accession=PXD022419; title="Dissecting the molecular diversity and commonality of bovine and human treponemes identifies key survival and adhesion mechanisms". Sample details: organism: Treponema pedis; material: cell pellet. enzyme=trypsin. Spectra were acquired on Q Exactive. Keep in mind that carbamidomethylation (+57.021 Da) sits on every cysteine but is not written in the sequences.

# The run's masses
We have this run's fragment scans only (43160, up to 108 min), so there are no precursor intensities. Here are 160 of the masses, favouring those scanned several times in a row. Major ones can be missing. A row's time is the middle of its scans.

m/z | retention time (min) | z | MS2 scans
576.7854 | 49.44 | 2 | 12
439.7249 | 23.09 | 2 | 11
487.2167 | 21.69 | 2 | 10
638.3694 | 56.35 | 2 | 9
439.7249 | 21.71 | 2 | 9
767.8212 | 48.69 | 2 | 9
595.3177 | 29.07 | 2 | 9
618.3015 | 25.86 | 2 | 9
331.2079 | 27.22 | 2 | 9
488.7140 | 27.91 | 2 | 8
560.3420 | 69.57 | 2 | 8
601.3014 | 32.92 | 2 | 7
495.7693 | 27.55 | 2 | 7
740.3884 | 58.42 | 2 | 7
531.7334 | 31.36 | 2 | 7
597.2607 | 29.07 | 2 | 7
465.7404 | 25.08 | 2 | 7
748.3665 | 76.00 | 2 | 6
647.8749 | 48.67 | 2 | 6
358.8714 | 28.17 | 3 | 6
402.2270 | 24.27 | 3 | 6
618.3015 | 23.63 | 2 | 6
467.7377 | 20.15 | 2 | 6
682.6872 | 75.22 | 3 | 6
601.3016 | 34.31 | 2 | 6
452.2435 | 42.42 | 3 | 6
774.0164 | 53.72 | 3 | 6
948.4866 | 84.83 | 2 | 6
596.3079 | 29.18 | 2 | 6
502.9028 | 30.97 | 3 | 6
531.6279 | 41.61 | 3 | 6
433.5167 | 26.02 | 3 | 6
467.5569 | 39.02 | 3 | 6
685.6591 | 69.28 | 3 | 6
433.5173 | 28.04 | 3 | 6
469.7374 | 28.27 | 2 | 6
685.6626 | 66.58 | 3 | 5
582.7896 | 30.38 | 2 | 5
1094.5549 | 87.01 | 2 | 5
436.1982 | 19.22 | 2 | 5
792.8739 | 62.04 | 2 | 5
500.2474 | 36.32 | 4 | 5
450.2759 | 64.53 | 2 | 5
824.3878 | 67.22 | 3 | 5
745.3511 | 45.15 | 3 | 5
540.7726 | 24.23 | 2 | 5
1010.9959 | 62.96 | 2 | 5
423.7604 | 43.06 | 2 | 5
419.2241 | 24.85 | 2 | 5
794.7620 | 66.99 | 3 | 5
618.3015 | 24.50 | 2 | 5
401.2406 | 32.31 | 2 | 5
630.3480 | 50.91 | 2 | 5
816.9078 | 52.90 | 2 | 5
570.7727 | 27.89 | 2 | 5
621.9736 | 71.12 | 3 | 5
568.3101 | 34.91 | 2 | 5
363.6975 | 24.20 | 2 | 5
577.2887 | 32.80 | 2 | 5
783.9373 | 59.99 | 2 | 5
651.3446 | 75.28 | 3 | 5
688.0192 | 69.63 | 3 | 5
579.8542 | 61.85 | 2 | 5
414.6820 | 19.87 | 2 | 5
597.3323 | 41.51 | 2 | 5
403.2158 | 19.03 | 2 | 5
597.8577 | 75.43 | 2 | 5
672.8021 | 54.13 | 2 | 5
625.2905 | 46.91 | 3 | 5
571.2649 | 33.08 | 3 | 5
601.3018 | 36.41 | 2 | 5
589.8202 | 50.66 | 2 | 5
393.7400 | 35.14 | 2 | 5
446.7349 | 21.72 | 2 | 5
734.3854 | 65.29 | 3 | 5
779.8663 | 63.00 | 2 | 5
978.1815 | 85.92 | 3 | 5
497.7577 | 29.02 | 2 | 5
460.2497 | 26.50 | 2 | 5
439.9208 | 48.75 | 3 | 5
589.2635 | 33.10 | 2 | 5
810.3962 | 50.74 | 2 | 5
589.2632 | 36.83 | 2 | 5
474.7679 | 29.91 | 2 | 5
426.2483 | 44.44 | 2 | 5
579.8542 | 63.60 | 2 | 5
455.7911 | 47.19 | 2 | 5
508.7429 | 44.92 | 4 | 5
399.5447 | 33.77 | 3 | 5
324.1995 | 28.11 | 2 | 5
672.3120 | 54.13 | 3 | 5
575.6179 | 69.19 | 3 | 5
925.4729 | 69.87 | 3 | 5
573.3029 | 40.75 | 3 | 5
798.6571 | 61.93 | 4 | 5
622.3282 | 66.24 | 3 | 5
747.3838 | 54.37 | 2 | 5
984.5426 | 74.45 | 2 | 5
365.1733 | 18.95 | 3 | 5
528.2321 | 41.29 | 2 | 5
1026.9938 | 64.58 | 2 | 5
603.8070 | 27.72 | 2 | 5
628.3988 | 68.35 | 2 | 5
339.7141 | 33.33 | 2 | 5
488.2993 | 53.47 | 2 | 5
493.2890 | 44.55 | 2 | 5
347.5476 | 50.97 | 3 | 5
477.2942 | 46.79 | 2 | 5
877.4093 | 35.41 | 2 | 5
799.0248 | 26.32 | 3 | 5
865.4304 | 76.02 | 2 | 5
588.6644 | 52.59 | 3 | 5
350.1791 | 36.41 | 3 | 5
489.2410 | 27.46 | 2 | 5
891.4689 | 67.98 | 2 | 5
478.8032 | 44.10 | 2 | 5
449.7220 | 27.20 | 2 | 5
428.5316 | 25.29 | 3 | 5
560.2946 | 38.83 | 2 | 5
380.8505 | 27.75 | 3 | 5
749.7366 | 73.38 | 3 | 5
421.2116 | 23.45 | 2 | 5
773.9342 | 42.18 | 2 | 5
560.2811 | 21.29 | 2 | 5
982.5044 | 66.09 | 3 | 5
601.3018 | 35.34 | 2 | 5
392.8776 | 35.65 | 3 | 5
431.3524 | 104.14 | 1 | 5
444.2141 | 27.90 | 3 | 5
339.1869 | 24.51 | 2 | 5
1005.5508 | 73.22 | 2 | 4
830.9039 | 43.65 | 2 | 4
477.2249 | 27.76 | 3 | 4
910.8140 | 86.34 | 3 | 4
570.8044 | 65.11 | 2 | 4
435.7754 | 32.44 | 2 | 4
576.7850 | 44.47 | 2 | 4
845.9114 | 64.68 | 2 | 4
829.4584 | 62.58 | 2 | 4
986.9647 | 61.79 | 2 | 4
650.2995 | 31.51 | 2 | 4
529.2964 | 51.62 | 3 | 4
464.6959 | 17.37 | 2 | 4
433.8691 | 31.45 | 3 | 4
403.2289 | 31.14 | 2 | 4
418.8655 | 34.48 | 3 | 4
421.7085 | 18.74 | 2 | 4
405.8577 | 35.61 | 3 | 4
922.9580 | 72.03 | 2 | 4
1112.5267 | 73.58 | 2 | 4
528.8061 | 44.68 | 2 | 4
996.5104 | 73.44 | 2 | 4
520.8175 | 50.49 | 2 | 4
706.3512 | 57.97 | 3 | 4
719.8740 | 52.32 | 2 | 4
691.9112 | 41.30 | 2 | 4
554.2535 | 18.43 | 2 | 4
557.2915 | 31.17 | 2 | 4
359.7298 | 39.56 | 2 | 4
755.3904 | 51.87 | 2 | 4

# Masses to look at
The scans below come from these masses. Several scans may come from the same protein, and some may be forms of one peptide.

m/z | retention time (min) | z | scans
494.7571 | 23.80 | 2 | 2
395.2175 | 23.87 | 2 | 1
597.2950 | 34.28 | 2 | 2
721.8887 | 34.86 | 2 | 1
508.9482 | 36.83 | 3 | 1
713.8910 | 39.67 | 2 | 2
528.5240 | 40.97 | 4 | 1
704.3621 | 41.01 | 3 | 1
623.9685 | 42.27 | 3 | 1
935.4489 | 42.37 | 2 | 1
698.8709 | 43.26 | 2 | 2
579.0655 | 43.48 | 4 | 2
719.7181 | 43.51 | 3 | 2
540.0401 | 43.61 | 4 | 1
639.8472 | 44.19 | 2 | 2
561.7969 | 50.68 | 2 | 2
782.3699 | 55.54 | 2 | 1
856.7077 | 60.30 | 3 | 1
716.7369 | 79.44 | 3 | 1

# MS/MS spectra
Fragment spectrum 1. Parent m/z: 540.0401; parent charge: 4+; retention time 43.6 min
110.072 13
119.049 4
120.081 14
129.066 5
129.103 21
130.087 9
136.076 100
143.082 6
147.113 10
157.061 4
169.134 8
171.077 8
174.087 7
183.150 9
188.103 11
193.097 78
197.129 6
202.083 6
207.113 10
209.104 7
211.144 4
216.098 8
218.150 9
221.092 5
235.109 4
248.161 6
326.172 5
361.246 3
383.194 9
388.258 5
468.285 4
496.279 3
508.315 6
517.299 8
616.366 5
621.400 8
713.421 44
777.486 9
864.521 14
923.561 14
Ranking:
1. GYNSFEVHATKPLPVEGIAK, probability 0.90
Protein: Flagellar filament outer layer protein FlaA (TPE_2526, S6A1Z4, Treponema pedis)
Labelled peaks:
| m/z | ion |
|---|---|
| 136.076 | immonium Y |
| 193.097 | a2 |
| 713.421 | y7 |
| 129.103 | y1-H2O |
| 120.081 | immonium F |
| 923.561 | y9 |
| 110.072 | immonium H |
| 147.113 | y1 |
| 207.113 | int SF-CO |
| 218.150 | y2 |
| 183.150 | int PL-CO |
| 383.194 | int PVEG |
| 130.087 | y1-NH3 |
| 169.134 | int PV-CO |
| 517.299 | y5 |
| 209.104 | int HA |
| 174.087 | int NS-CO |
| 197.129 | int PV |
| 202.083 | int NS |
| 388.258 | y4 |
| 616.366 | y6 |
| 326.172 | int PVE |
| 221.092 | b2 |
| 211.144 | int PL |
| 235.109 | int SF |
| 496.279 | int PVEGI |
Looks chimeric with: NTSGVLFLTK, charge 2, m/z 540.31; its peaks: b2 216.098, y2 248.161, y3 361.246, y4 508.315, y5 621.400, y7 777.486, y8 864.521

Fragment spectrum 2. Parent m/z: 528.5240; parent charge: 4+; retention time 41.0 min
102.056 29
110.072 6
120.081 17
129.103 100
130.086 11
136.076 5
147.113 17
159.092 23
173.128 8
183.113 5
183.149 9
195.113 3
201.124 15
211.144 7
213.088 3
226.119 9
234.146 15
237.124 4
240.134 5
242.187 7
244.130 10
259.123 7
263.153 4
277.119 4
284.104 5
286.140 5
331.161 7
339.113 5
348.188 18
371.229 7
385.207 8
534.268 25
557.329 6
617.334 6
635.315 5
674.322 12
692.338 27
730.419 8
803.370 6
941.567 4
Ranking:
1. IKEVSIDKFETEGTWNSK, probability 0.99
Protein: Flagellar filament outer layer protein FlaA (TPE_2526, S6A1Z4, Treponema pedis)
Labelled peaks:
| m/z | ion |
|---|---|
| 129.103 | y1-H2O |
| 102.056 | immonium E |
| 692.338 | y6 |
| 534.268 | y4 |
| 159.092 | immonium W |
| 348.188 | y3 |
| 120.081 | immonium F |
| 147.113 | y1 |
| 201.124 | int SI |
| 234.146 | y2 |
| 674.322 | y6-H2O |
| 130.086 | y1-NH3 |
| 244.130 | int DK |
| 173.128 | int SI-CO |
| 371.229 | b3 |
| 242.187 | b2 |
| 259.123 | y4-NH3²⁺ |
| 331.161 | y3-NH3 |
| 803.370 | y7-H2O |
| 557.329 | b5 |
| 183.113 | int SI-H2O |
| 635.315 | y5 |
| 277.119 | int FE |

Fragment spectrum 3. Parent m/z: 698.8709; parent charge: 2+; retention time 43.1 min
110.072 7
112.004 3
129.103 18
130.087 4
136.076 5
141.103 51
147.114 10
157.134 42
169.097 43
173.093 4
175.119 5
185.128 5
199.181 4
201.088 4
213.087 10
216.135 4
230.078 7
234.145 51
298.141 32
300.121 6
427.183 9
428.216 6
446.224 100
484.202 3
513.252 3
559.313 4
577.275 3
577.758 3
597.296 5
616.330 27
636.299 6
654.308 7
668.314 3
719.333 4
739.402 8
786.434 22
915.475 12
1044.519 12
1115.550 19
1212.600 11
Ranking:
1. AIPAEEGLGLPDSK, probability 0.99
Protein: Flagellar filament outer layer protein FlaA (TPE_2526, S6A1Z4, Treponema pedis)
Labelled peaks:
| m/z | ion |
|---|---|
| 446.224 | y4 |
| 141.103 | int PA-CO |
| 234.145 | y2 |
| 169.097 | int PA |
| 157.134 | a2 |
| 298.141 | int PAE |
| 616.330 | y6 |
| 786.434 | y8 |
| 1115.550 | y11 |
| 129.103 | y1-H2O |
| 915.475 | y9 |
| 1044.519 | y10 |
| 1212.600 | y12 |
| 147.114 | y1 |
| 213.087 | int PD |
| 427.183 | int PAEE |
| 428.216 | y4-H2O |
| 300.121 | int PDS |
| 185.128 | b2 |
| 216.135 | y2-H2O |
| 559.313 | y5 |
| 201.088 | int AE |
| 173.093 | int AE-CO |
| 130.087 | y1-NH3 |
| 484.202 | int PAEEG |

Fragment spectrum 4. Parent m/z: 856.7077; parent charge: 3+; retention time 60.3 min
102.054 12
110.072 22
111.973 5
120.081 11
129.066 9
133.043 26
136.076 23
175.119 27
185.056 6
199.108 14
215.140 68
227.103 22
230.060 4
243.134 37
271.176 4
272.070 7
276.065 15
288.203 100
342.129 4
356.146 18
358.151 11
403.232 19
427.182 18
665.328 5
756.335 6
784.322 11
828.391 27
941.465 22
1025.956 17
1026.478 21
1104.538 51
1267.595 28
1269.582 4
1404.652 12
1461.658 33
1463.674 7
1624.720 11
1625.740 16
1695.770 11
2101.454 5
Ranking:
1. IECDPEEAYGHYYIYFDDLR, probability 0.99
Protein: Flagellar filament outer layer protein FlaA (TPE_2526, S6A1Z4, Treponema pedis)
Labelled peaks:
| m/z | ion |
|---|---|
| 288.203 | y2 |
| 215.140 | a2 |
| 1104.538 | y8 |
| 243.134 | b2 |
| 1461.658 | y11 |
| 1267.595 | y9 |
| 175.119 | y1 |
| 828.391 | y6 |
| 133.043 | immonium C(cam) |
| 136.076 | immonium Y |
| 227.103 | int PE |
| 941.465 | y7 |
| 110.072 | immonium H |
| 403.232 | y3 |
| 356.146 | int PEE |
| 427.182 | int PEEA |
| 1025.956 | y16²⁺ |
| 276.065 | int CD |
| 199.108 | int PE-CO |
| 102.054 | immonium E |
| 1404.652 | y10 |
| 1624.720 | y12 |
| 1695.770 | y13 |
| 358.151 | int YGH |
| 120.081 | immonium F |
| 665.328 | y5 |
| 271.176 | y2-NH3 |
| 342.129 | int DPE |

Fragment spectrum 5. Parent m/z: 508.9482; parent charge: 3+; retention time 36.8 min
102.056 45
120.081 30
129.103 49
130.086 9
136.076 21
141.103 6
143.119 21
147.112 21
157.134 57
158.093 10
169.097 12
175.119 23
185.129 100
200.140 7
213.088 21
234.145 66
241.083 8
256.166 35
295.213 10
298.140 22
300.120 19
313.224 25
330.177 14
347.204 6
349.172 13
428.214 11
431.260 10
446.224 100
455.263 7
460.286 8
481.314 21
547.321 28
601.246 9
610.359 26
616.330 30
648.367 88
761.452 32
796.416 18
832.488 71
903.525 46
Against scan 3, this peptide measures about 128.10 Da heavier. Recurring here: scan 3's y1, y2, y4 and y6. Moved by the same mass: scan 3's b2 to 313.224 (b3 here).
Ranking:
1. KAIPAEEGLGLPDSK, probability 0.99
Protein: Flagellar filament outer layer protein FlaA (TPE_2526, S6A1Z4, Treponema pedis)
Labelled peaks:
| m/z | ion |
|---|---|
| 446.224 | y4 |
| 234.145 | y2 |
| 129.103 | y1-H2O |
| 102.056 | immonium E |
| 616.330 | y6 |
| 610.359 | b6 |
| 313.224 | b3 |
| 298.140 | int PAE |
| 147.112 | y1 |
| 481.314 | b5 |
| 300.120 | int PDS |
| 796.416 | b8 |
| 349.172 | y3 |
| 428.214 | y4-H2O |
| 295.213 | b3-H2O |
| 130.086 | y1-NH3 |
| 200.140 | b2 |
Looks chimeric with: IAAITSITAR, charge 2, m/z 508.81; its peaks: y1 175.119, b2 185.129, b3 256.166, y3 347.204, y4 460.286, y5 547.321, y6 648.367, y7 761.452, y8 832.488, y9 903.525

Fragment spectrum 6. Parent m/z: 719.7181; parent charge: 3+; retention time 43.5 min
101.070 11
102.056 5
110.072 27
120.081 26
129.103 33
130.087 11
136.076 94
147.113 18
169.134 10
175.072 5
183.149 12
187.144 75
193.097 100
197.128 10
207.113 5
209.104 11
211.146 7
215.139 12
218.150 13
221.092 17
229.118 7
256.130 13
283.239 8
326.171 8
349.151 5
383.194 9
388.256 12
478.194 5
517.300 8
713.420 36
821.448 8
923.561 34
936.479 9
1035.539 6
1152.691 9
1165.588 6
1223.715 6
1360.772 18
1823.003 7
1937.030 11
The same neutral mass as scan 1, in a different charge state and at about the same time. Recurring here: that scan's b2, y1, y2, y4, y5, y7 and y9.
Ranking:
1. GYNSFEVHATKPLPVEGIAK, probability 0.99
Protein: Flagellar filament outer layer protein FlaA (TPE_2526, S6A1Z4, Treponema pedis)
Labelled peaks:
| m/z | ion |
|---|---|
| 193.097 | a2 |
| 136.076 | immonium Y |
| 713.420 | y7 |
| 923.561 | y9 |
| 129.103 | y1-H2O |
| 110.072 | immonium H |
| 120.081 | immonium F |
| 1360.772 | y13 |
| 147.113 | y1 |
| 221.092 | b2 |
| 218.150 | y2 |
| 183.149 | int PL-CO |
| 388.256 | y4 |
| 130.087 | y1-NH3 |
| 209.104 | int HA |
| 1937.030 | y18 |
| 197.128 | int PV |
| 169.134 | int PV-CO |
| 383.194 | int PVEG |
| 1152.691 | y11 |
| 517.300 | y5 |
| 326.171 | int PVE |
| 229.118 | int EV |
| 1823.003 | y17 |
| 211.146 | int PL |
| 1223.715 | y12 |
| 102.056 | immonium E |
| 349.151 | int NSF |
| 478.194 | int NSFE |

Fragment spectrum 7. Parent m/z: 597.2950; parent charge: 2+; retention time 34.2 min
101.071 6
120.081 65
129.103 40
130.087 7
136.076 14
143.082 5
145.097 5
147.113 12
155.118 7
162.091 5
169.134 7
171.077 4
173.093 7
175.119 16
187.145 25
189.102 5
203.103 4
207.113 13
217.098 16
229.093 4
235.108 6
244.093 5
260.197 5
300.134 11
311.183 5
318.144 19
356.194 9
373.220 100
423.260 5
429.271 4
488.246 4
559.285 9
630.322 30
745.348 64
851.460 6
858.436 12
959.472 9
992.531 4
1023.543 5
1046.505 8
Ranking:
1. FSTIDAADPTR, probability 0.99
Protein: Flagellar filament outer layer protein FlaA (TPE_2526, S6A1Z4, Treponema pedis)
Labelled peaks:
| m/z | ion |
|---|---|
| 373.220 | y3 |
| 120.081 | immonium F |
| 745.348 | y7 |
| 630.322 | y6 |
| 318.144 | b3-H2O |
| 217.098 | b2-H2O |
| 175.119 | y1 |
| 207.113 | a2 |
| 858.436 | y8 |
| 356.194 | y3-NH3 |
| 959.472 | y9 |
| 559.285 | y5 |
| 1046.505 | y10 |
| 235.108 | b2 |
| 143.082 | int AA |
| 488.246 | y4 |

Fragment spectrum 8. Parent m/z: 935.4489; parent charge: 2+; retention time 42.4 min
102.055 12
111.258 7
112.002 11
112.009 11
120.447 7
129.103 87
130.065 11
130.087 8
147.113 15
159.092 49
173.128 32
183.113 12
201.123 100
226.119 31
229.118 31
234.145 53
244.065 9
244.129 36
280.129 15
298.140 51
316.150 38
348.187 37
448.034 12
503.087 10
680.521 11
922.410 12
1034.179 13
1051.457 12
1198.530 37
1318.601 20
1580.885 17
Relative to scan 2, this peptide measures about 241.18 Da lighter. The peaks in common include scan 2's y1, y2 and y3. Shifted by that mass: scan 2's b5 to 316.150 (b3 here).
Ranking:
1. EVSIDKFETEGTWNSK, probability 0.99
Protein: Flagellar filament outer layer protein FlaA (TPE_2526, S6A1Z4, Treponema pedis)
Labelled peaks:
| m/z | ion |
|---|---|
| 201.123 | a2 |
| 129.103 | y1-H2O |
| 234.145 | y2 |
| 298.140 | b3-H2O |
| 159.092 | immonium W |
| 316.150 | b3 |
| 1198.530 | y10 |
| 348.187 | y3 |
| 244.129 | int DK |
| 229.118 | b2 |
| 1318.601 | b12-H2O |
| 147.113 | y1 |
| 1051.457 | y9 |
| 102.055 | a1 |
| 130.087 | y1-NH3 |

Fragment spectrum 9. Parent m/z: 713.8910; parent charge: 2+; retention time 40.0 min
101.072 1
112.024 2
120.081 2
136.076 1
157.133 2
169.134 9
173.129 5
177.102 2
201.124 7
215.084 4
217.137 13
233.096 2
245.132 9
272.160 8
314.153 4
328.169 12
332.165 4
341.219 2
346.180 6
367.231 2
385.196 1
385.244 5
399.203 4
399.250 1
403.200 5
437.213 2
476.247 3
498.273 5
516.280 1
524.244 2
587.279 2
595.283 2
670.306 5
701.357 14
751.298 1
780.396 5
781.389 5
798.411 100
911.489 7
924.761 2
Ranking:
1. LMTVAIPPQNSAGK, probability 0.90
Protein: Flagellar filament outer layer protein FlaA (TPE_2526, S6A1Z4, Treponema pedis)
Labelled peaks:
| m/z | ion |
|---|---|
| 798.411 | y8 |
| 701.357 | y7 |
| 217.137 | a2 |
| 328.169 | b3-H2O |
| 245.132 | b2 |
| 272.160 | int TVA |
| 201.124 | int TV |
| 911.489 | y9 |
| 346.180 | b3 |
| 173.129 | int TV-CO |
| 781.389 | y8-NH3 |
| 780.396 | y8-H2O |
| 498.273 | b5-H2O |
| 403.200 | int MTVA |
| 385.244 | int TVAI |
| 332.165 | int MTV |
| 215.084 | int MT-H2O |
| 314.153 | int MTV-H2O |
| 476.247 | y5 |
| 437.213 | int PPQN |
| 595.283 | int PPQNSA |
| 587.279 | y6-NH3 |
| 233.096 | int MT |
| 524.244 | int PPQNS |
| 101.072 | immonium Q |
| 516.280 | b5 |

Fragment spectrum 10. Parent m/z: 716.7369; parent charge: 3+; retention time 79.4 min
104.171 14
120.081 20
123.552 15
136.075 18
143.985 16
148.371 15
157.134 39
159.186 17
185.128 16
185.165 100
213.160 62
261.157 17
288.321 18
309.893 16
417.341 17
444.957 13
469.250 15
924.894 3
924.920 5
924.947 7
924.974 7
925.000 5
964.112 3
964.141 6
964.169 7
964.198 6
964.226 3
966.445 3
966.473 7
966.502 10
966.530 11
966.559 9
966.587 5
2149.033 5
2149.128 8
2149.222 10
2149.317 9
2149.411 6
Ranking:
1. VIALESIDDLILAAIEAHNK, probability 0.60
2. something else, probability 0.40
Protein: RelA/SpoT (TPE_1422, S5ZMU2, Treponema pedis), if the peptide is right
Labelled peaks:
| m/z | ion |
|---|---|
| 185.165 | a2 |
| 213.160 | b2 |
| 261.157 | y2 |
| 469.250 | y4 |
| 966.530 | y9 |

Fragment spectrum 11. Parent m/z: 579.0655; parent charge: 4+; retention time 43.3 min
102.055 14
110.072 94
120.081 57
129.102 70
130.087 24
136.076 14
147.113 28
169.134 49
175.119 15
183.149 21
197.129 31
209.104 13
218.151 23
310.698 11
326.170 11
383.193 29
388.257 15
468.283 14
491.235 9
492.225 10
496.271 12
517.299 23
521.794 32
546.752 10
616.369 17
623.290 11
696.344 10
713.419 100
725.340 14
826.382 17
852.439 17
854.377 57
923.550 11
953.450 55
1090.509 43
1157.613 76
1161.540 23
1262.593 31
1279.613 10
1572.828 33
Against scan 6, this peptide measures about 156.10 Da heavier. Shared peaks include scan 6's y1, y2, y4, y5, y7 and y9.
Ranking:
1. RGYNSFEVHATKPLPVEGIAK, probability 0.99
Protein: Flagellar filament outer layer protein FlaA (TPE_2526, S6A1Z4, Treponema pedis)
Labelled peaks:
| m/z | ion |
|---|---|
| 713.419 | y7 |
| 110.072 | immonium H |
| 129.102 | y1-H2O |
| 120.081 | immonium F |
| 854.377 | b7 |
| 953.450 | b8 |
| 169.134 | int PV-CO |
| 1090.509 | b9 |
| 197.129 | int PV |
| 1262.593 | b11 |
| 383.193 | int PVEG |
| 147.113 | y1 |
| 130.087 | y1-NH3 |
| 218.151 | y2 |
| 1161.540 | b10 |
| 517.299 | y5 |
| 616.369 | y6 |
| 826.382 | a7 |
| 388.257 | y4 |
| 102.055 | immonium E |
| 136.076 | immonium Y |
| 725.340 | b6 |
| 209.104 | int HA |
| 623.290 | b11-NH3²⁺ |
| 923.550 | y9 |
| 326.170 | int PVE |
| 491.235 | b4 |

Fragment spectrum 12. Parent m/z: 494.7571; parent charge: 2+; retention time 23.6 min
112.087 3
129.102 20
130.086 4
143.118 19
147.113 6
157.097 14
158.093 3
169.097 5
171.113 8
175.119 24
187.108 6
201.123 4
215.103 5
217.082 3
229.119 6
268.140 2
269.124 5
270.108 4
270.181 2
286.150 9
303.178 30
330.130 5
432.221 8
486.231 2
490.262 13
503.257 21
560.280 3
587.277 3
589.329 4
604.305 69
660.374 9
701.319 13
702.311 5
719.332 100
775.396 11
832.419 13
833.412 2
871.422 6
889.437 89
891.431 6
Ranking:
1. VGIDTAEQR, probability 0.99
Protein: Flagellar filament outer layer protein FlaA (TPE_2526, S6A1Z4, Treponema pedis)
Labelled peaks:
| m/z | ion |
|---|---|
| 719.332 | y6 |
| 889.437 | y8 |
| 604.305 | y5 |
| 303.178 | y2 |
| 175.119 | y1 |
| 503.257 | y4 |
| 129.102 | a2 |
| 143.118 | int GI-CO |
| 157.097 | b2 |
| 832.419 | y7 |
| 701.319 | y6-H2O |
| 286.150 | y2-NH3 |
| 432.221 | y3 |
| 171.113 | int GI |
| 229.119 | int ID |
| 871.422 | y8-H2O |
| 702.311 | y6-NH3 |
| 201.123 | int ID-CO |
| 158.093 | y1-NH3 |
| 217.082 | int DT |
| 587.277 | y5-NH3 |
| 112.087 | immonium R-NH3 |
| 486.231 | y4-NH3 |
| 270.181 | b3 |

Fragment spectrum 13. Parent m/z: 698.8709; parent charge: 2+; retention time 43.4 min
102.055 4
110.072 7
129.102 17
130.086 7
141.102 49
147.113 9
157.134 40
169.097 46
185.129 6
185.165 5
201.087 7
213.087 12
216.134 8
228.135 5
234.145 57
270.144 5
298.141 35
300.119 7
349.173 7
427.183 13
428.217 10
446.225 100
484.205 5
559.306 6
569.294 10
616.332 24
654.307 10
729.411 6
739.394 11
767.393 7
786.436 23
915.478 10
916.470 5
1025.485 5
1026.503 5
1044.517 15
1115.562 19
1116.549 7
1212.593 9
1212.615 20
Same precursor as scan 3 and at about the same time. Recurring here: that scan's y4, y5, y6, y8, y9, y10, y11 and y12.
Ranking:
1. AIPAEEGLGLPDSK, probability 0.99
Protein: Flagellar filament outer layer protein FlaA (TPE_2526, S6A1Z4, Treponema pedis)
Labelled peaks:
| m/z | ion |
|---|---|
| 446.225 | y4 |
| 234.145 | y2 |
| 141.102 | int PA-CO |
| 169.097 | int PA |
| 157.134 | a2 |
| 298.141 | int PAE |
| 616.332 | y6 |
| 786.436 | y8 |
| 1212.615 | y12 |
| 1115.562 | y11 |
| 129.102 | y1-H2O |
| 1044.517 | y10 |
| 427.183 | int PAEE |
| 213.087 | int PD |
| 915.478 | y9 |
| 428.217 | y4-H2O |
| 147.113 | y1 |
| 216.134 | y2-H2O |
| 300.119 | int PDS |
| 130.086 | y1-NH3 |
| 201.087 | int AE |
| 349.173 | y3 |
| 185.129 | b2 |
| 729.411 | y7 |
| 559.306 | y5 |
| 484.205 | int PAEEG |
| 1026.503 | y10-H2O |
| 228.135 | int GLG |
| 102.055 | immonium E |

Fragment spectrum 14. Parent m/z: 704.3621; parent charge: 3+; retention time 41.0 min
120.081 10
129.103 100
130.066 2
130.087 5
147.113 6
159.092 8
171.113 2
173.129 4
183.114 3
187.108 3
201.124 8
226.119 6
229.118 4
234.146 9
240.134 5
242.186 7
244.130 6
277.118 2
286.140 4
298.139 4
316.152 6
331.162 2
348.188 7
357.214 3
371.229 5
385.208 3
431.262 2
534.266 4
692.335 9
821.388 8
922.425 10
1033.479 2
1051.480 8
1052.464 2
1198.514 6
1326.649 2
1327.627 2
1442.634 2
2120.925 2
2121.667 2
Same neutral mass as scan 2, at another charge and at about the same time. Recurring here: that scan's b2, b3, y1, y2, y3, y4 and y6.
Ranking:
1. IKEVSIDKFETEGTWNSK, probability 0.99
Protein: Flagellar filament outer layer protein FlaA (TPE_2526, S6A1Z4, Treponema pedis)
Labelled peaks:
| m/z | ion |
|---|---|
| 129.103 | y1-H2O |
| 922.425 | y8 |
| 120.081 | immonium F |
| 234.146 | y2 |
| 692.335 | y6 |
| 821.388 | y7 |
| 1051.480 | y9 |
| 159.092 | immonium W |
| 348.188 | y3 |
| 242.186 | b2 |
| 147.113 | y1 |
| 316.152 | int EVS |
| 130.087 | y1-NH3 |
| 371.229 | b3 |
| 298.139 | int EVS-H2O |
| 534.266 | y4 |
| 357.214 | int KEV |
| 331.162 | y3-NH3 |
| 1326.649 | y11 |

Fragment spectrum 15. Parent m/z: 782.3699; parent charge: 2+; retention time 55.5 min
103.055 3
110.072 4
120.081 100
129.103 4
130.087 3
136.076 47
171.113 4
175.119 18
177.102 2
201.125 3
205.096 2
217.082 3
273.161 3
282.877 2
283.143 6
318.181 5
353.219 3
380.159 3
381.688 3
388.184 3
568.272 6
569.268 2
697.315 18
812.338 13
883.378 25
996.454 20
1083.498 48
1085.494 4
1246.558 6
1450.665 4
Ranking:
1. LGFYSLADEYTER, probability 0.99
Protein: RelA/SpoT (TPE_1422, S5ZMU2, Treponema pedis)
Labelled peaks:
| m/z | ion |
|---|---|
| 120.081 | immonium F |
| 1083.498 | y9 |
| 136.076 | immonium Y |
| 883.378 | y7 |
| 996.454 | b9 |
| 697.315 | y5 |
| 175.119 | y1 |
| 812.338 | y6 |
| 1246.558 | y10 |
| 568.272 | b5 |
| 318.181 | b3 |
| 171.113 | b2 |
| 1450.665 | y12 |
| 388.184 | y3-NH3 |
| 201.125 | int SL |
| 177.102 | int GF-CO |
| 205.096 | int GF |

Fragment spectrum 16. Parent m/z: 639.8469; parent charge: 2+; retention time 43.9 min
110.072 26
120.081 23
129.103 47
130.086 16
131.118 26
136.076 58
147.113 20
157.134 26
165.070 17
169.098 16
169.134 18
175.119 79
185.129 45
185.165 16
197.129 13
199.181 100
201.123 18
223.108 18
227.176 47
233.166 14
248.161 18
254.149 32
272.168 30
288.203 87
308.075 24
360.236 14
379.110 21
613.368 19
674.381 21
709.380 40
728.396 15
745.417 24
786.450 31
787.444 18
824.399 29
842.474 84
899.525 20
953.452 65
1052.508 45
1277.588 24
Ranking:
1. LLVEDYWGKR, probability 0.99
Protein: Flagellar filament outer layer protein FlaA (TPE_2526, S6A1Z4, Treponema pedis)
Labelled peaks:
| m/z | ion |
|---|---|
| 199.181 | a2 |
| 175.119 | y1 |
| 953.452 | y7 |
| 136.076 | immonium Y |
| 227.176 | b2 |
| 1052.508 | y8 |
| 709.380 | y5 |
| 824.399 | y6 |
| 360.236 | y3 |

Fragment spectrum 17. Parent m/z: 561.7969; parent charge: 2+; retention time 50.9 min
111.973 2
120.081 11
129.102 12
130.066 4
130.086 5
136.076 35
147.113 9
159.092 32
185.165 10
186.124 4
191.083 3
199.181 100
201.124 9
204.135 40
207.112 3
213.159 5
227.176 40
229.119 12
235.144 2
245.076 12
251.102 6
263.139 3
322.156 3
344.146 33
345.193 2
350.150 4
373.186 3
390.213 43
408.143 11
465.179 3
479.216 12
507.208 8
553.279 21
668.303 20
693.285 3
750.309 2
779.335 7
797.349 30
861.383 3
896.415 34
Relative to scan 16, this peptide measures about 156.10 Da lighter. Shared peaks include that scan's b2. Moved by the same mass: that scan's y3 to 204.135 (y2 here), y5 to 553.279 (y4 here), y6 to 668.303 (y5 here), y7 to 797.349 (y6 here), y8 to 896.415 (y7 here).
Ranking:
1. LLVEDYWGK, probability 0.99
Protein: Flagellar filament outer layer protein FlaA (TPE_2526, S6A1Z4, Treponema pedis)
Labelled peaks:
| m/z | ion |
|---|---|
| 199.181 | a2 |
| 390.213 | y3 |
| 227.176 | b2 |
| 204.135 | y2 |
| 136.076 | immonium Y |
| 896.415 | y7 |
| 344.146 | int VED |
| 159.092 | immonium W |
| 797.349 | y6 |
| 553.279 | y4 |
| 668.303 | y5 |
| 129.102 | y1-H2O |
| 245.076 | int ED |
| 229.119 | int VE |
| 408.143 | int EDY |
| 185.165 | int LV-CO |
| 201.124 | int VE-CO |
| 147.113 | y1 |
| 507.208 | int VEDY |
| 779.335 | y6-H2O |
| 130.086 | y1-NH3 |
| 213.159 | int LV |
| 350.150 | int YW |
| 186.124 | y2-H2O |
| 465.179 | int DYW |
| 322.156 | int YW-CO |
| 373.186 | y3-NH3 |

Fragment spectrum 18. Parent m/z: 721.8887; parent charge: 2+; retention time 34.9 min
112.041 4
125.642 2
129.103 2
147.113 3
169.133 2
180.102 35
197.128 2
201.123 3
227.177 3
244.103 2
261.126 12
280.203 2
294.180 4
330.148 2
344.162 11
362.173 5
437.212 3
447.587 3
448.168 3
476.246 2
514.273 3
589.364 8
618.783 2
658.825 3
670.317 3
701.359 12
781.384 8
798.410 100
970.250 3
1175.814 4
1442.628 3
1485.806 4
Against scan 9, this peptide measures about 16.00 Da heavier. Recurring here: that scan's y5, y7 and y8. Shifted by that mass: scan 9's b2 to 261.126, b3 to 362.173.
Ranking:
1. LM(+15.99)TVAIPPQNSAGK, probability 0.90
Protein: Flagellar filament outer layer protein FlaA (TPE_2526, S6A1Z4, Treponema pedis)
Labelled peaks:
| m/z | ion |
|---|---|
| 798.410 | y8 |
| 701.359 | y7 |
| 261.126 | b2 |
| 344.162 | b3-H2O |
| 781.384 | y8-NH3 |
| 362.173 | b3 |
| 201.123 | int TV |
| 147.113 | y1 |
| 437.212 | int PPQN |
| 514.273 | b5-H2O |
| 476.246 | y5 |
| 129.103 | y1-H2O |
| 197.128 | b2-CH4SO |

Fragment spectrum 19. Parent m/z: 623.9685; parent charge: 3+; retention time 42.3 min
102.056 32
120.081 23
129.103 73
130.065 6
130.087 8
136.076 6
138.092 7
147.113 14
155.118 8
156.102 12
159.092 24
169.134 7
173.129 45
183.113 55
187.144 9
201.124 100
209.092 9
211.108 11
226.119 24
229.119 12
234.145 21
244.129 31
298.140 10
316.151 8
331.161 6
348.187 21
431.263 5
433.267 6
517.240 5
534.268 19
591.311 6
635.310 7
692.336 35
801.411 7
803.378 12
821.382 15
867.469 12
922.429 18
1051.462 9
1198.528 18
Same neutral mass as scan 8, in a different charge state and at about the same time. Recurring here: scan 8's b2, b3, y1, y2, y3, y9 and y10.
Ranking:
1. EVSIDKFETEGTWNSK, probability 0.99
Protein: Flagellar filament outer layer protein FlaA (TPE_2526, S6A1Z4, Treponema pedis)
Labelled peaks:
| m/z | ion |
|---|---|
| 201.124 | a2 |
| 129.103 | y1-H2O |
| 692.336 | y6 |
| 102.056 | a1 |
| 244.129 | int DK |
| 159.092 | immonium W |
| 120.081 | immonium F |
| 348.187 | y3 |
| 234.145 | y2 |
| 534.268 | y4 |
| 1198.528 | y10 |
| 922.429 | y8 |
| 821.382 | y7 |
| 147.113 | y1 |
| 229.119 | b2 |
| 803.378 | y7-H2O |
| 211.108 | b2-H2O |
| 298.140 | b3-H2O |
| 1051.462 | y9 |
| 316.151 | b3 |
| 130.087 | y1-NH3 |
| 801.411 | b7-H2O |
| 635.310 | y5 |
| 331.161 | y3-NH3 |
| 517.240 | y4-NH3 |

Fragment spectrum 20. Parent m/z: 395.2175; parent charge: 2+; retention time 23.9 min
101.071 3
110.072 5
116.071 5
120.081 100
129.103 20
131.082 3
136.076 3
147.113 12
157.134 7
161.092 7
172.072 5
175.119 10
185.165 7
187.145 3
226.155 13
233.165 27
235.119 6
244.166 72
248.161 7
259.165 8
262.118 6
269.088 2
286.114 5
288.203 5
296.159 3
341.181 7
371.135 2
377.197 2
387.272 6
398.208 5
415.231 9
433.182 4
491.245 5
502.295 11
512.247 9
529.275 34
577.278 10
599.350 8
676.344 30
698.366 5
Ranking:
1. LFNGNPK, probability 0.95
Protein: Flagellar filament outer layer protein FlaA (TPE_2526, S6A1Z4, Treponema pedis)
Labelled peaks:
| m/z | ion |
|---|---|
| 120.081 | immonium F |
| 244.166 | y2 |
| 529.275 | y5 |
| 676.344 | y6 |
| 233.165 | a2 |
| 129.103 | y1-H2O |
| 226.155 | y2-H2O |
| 147.113 | y1 |
| 512.247 | y5-NH3 |
| 415.231 | y4 |
| 341.181 | y3-NH3 |
| 262.118 | int FN |
| 286.114 | int NGN |
| 398.208 | y4-NH3 |
| 172.072 | int NG |
| 433.182 | int FNGN |

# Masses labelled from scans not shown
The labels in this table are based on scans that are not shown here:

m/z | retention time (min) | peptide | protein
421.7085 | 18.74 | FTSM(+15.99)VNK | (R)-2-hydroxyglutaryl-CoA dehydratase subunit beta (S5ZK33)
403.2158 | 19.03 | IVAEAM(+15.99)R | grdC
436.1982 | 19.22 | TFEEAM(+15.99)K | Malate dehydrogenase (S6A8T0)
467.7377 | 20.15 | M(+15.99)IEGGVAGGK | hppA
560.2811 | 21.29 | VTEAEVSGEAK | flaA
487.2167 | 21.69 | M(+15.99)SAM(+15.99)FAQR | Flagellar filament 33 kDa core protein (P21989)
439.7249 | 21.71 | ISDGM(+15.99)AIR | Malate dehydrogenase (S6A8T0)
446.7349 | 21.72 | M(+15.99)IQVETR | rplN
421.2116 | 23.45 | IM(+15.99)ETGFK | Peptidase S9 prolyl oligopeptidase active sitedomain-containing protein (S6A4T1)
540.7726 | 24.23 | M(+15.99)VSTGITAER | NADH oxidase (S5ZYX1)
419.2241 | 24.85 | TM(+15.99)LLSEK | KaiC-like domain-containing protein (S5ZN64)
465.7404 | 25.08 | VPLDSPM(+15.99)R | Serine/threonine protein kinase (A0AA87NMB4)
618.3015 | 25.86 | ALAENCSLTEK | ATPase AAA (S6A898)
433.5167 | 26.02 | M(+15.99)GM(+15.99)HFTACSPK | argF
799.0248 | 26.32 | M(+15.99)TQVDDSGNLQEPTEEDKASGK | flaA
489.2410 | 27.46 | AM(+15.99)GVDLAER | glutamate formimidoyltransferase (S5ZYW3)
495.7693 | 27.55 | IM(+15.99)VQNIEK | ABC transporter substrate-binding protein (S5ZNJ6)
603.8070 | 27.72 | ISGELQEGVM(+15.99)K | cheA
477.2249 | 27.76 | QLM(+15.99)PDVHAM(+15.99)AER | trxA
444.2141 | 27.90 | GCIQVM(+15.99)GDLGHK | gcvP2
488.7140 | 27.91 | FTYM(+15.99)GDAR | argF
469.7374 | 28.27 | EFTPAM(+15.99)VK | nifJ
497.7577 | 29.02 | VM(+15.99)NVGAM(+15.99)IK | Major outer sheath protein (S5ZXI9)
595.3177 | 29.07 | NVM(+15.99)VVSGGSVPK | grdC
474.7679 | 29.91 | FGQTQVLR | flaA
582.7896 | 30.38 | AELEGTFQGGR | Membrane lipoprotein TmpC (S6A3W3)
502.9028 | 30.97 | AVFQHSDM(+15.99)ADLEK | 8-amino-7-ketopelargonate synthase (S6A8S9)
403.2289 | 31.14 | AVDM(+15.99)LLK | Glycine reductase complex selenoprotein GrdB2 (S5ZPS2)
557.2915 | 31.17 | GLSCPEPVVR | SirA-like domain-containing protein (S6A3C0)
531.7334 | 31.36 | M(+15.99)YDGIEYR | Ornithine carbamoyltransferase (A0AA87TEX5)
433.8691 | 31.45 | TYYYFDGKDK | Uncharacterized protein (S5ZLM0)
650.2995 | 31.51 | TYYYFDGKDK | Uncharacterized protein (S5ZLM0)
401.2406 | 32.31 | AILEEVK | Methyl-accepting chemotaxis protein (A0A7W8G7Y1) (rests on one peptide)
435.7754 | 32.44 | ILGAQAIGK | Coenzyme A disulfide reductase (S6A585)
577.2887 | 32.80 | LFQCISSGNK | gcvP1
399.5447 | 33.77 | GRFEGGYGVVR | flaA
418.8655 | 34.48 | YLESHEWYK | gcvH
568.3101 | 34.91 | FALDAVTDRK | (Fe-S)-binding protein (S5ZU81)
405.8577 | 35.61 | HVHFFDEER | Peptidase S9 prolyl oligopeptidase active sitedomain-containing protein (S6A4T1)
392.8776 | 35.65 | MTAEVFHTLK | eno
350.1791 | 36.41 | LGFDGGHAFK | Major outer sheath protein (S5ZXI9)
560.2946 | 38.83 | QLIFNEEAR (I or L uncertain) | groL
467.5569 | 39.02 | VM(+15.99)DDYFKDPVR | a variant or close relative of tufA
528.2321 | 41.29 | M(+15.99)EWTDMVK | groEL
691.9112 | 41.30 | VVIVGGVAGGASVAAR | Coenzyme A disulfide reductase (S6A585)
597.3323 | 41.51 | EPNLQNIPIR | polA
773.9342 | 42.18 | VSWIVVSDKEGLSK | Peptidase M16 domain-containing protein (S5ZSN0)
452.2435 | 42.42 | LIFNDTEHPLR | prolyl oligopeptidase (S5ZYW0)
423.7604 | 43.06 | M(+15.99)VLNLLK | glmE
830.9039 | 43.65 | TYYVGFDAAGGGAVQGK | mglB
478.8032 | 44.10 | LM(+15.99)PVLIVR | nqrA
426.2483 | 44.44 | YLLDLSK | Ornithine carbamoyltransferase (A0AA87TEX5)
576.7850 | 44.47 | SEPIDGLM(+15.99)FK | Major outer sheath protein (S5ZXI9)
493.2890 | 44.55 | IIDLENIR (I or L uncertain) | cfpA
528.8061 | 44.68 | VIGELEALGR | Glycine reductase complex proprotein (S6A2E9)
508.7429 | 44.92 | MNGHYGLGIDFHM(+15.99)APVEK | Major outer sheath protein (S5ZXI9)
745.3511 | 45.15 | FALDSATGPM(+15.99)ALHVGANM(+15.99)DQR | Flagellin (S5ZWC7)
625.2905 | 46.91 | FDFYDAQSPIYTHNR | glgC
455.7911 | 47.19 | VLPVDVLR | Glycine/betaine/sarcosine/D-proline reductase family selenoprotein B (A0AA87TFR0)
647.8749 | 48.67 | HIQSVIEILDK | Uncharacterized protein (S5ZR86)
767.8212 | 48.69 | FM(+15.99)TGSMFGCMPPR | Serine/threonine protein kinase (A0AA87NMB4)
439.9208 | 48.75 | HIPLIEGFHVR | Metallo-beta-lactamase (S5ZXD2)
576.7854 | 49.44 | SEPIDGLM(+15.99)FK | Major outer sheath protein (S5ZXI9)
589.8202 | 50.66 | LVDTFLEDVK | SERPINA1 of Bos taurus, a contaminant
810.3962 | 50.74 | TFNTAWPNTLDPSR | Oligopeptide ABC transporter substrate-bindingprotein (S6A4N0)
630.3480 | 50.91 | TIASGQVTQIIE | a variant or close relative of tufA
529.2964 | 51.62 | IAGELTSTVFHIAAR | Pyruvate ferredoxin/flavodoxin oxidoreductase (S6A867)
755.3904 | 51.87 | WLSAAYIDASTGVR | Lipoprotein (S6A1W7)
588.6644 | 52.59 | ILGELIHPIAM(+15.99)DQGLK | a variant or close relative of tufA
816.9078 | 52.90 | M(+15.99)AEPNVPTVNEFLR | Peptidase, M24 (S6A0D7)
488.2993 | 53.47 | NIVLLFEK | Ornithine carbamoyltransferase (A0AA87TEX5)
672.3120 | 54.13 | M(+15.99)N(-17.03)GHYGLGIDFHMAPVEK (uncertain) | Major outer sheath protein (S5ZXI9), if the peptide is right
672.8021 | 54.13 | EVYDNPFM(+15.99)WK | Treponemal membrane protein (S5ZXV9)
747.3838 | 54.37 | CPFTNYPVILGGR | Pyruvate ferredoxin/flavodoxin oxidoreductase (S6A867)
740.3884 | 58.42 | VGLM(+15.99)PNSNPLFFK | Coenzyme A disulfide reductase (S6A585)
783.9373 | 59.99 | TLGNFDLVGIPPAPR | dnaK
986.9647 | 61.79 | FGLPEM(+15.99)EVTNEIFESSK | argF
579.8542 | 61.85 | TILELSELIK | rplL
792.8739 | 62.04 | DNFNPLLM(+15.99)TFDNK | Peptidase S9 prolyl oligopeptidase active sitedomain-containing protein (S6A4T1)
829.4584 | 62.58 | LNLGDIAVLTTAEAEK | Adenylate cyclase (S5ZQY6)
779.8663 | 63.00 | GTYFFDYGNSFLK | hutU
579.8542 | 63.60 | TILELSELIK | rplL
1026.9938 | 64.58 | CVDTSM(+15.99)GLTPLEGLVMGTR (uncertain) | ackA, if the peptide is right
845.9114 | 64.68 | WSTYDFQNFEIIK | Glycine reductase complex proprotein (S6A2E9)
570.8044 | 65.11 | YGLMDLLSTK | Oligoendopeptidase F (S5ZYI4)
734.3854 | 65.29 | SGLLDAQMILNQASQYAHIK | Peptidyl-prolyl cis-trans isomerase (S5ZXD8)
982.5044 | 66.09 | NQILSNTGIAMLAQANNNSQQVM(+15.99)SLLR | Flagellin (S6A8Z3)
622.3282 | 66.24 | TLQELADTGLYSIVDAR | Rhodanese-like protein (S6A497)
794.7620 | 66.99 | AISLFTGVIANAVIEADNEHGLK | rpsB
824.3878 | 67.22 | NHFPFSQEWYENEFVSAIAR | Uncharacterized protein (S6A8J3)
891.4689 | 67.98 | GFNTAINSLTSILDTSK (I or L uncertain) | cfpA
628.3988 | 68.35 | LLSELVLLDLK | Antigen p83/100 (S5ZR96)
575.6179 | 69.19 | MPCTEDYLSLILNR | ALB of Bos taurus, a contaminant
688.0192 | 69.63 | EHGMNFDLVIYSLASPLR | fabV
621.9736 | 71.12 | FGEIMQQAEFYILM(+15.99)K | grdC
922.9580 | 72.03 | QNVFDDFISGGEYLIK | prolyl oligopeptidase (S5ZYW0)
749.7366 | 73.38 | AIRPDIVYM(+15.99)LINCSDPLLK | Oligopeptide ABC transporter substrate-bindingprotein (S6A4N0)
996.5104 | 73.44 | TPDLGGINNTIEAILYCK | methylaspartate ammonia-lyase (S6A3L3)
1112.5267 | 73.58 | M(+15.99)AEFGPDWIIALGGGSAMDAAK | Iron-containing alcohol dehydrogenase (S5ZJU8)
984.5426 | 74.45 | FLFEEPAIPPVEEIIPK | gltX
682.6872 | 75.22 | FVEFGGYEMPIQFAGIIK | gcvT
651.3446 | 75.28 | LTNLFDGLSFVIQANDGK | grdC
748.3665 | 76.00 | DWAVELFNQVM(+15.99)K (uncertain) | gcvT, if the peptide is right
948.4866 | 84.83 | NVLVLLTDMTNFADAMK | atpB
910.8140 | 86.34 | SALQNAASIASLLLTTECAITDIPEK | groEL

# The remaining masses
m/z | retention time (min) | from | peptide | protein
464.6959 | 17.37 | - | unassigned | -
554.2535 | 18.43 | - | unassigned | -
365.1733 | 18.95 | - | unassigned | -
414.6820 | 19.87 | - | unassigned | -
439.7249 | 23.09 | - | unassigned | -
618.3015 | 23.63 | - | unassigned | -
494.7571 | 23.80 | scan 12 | VGIDTAEQR | Flagellar filament outer layer protein FlaA (S6A1Z4)
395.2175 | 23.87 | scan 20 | LFNGNPK | Flagellar filament outer layer protein FlaA (S6A1Z4)
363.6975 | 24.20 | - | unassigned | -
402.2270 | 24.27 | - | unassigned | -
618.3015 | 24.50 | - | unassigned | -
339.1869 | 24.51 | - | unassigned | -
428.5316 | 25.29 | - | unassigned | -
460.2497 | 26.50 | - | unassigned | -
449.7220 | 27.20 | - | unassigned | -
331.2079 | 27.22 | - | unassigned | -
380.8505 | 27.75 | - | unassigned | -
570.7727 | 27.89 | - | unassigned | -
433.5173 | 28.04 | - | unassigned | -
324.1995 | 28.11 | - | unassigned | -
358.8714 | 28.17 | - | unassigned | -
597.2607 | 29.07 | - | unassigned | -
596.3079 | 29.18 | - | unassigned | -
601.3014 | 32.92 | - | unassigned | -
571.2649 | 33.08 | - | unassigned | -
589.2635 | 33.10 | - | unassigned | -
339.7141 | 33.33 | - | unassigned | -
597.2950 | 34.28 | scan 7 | FSTIDAADPTR | Flagellar filament outer layer protein FlaA (S6A1Z4)
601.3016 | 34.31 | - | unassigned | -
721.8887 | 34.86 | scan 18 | LM(+15.99)TVAIPPQNSAGK | Flagellar filament outer layer protein FlaA (S6A1Z4)
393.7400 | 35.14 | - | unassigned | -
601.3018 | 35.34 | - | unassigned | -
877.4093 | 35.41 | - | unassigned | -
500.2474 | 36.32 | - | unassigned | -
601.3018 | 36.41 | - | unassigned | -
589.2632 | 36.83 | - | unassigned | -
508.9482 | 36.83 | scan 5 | KAIPAEEGLGLPDSK | Flagellar filament outer layer protein FlaA (S6A1Z4)
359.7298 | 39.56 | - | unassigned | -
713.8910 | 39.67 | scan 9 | LMTVAIPPQNSAGK | Flagellar filament outer layer protein FlaA (S6A1Z4)
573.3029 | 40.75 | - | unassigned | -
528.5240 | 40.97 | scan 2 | IKEVSIDKFETEGTWNSK | Flagellar filament outer layer protein FlaA (S6A1Z4)
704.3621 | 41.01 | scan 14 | IKEVSIDKFETEGTWNSK | Flagellar filament outer layer protein FlaA (S6A1Z4)
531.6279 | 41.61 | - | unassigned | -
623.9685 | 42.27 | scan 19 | EVSIDKFETEGTWNSK | Flagellar filament outer layer protein FlaA (S6A1Z4)
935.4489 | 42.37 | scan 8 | EVSIDKFETEGTWNSK | Flagellar filament outer layer protein FlaA (S6A1Z4)
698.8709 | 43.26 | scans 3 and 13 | AIPAEEGLGLPDSK | Flagellar filament outer layer protein FlaA (S6A1Z4)
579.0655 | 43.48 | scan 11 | RGYNSFEVHATKPLPVEGIAK | Flagellar filament outer layer protein FlaA (S6A1Z4)
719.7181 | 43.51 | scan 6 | GYNSFEVHATKPLPVEGIAK | Flagellar filament outer layer protein FlaA (S6A1Z4)
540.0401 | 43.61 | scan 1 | GYNSFEVHATKPLPVEGIAK | Flagellar filament outer layer protein FlaA (S6A1Z4)
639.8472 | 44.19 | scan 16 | LLVEDYWGKR | Flagellar filament outer layer protein FlaA (S6A1Z4)
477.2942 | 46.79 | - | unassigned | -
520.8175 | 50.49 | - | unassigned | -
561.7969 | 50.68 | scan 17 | LLVEDYWGK | Flagellar filament outer layer protein FlaA (S6A1Z4)
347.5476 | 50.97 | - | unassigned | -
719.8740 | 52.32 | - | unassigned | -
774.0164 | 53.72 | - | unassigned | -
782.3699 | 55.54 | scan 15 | LGFYSLADEYTER | RelA/SpoT (S5ZMU2)
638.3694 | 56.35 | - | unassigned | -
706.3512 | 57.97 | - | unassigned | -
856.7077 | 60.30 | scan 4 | IECDPEEAYGHYYIYFDDLR | Flagellar filament outer layer protein FlaA (S6A1Z4)
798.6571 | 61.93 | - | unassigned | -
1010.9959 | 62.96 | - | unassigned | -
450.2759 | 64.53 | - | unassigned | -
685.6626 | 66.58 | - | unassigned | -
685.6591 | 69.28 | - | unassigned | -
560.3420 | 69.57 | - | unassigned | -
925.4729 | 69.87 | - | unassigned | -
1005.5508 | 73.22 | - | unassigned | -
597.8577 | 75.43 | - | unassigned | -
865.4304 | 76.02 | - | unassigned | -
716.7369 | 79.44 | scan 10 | VIALESIDDLILAAIEAHNK (uncertain) | RelA/SpoT (S5ZMU2), if the peptide is right
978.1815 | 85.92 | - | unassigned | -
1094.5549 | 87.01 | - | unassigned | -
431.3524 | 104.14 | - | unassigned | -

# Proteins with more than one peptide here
- Scans 1, 2, 3, 4, 5, 6, 7, 8, 9, 11, 12, 13, 14, 16, 17, 18, 19 and 20: 13 peptides of Flagellar filament outer layer protein FlaA (TPE_2526, S6A1Z4, Treponema pedis). These scans cover residues 32-69, 81-87, 90-104, 115-135, 152-161, 176-189 and 212-231 of its 251 residues.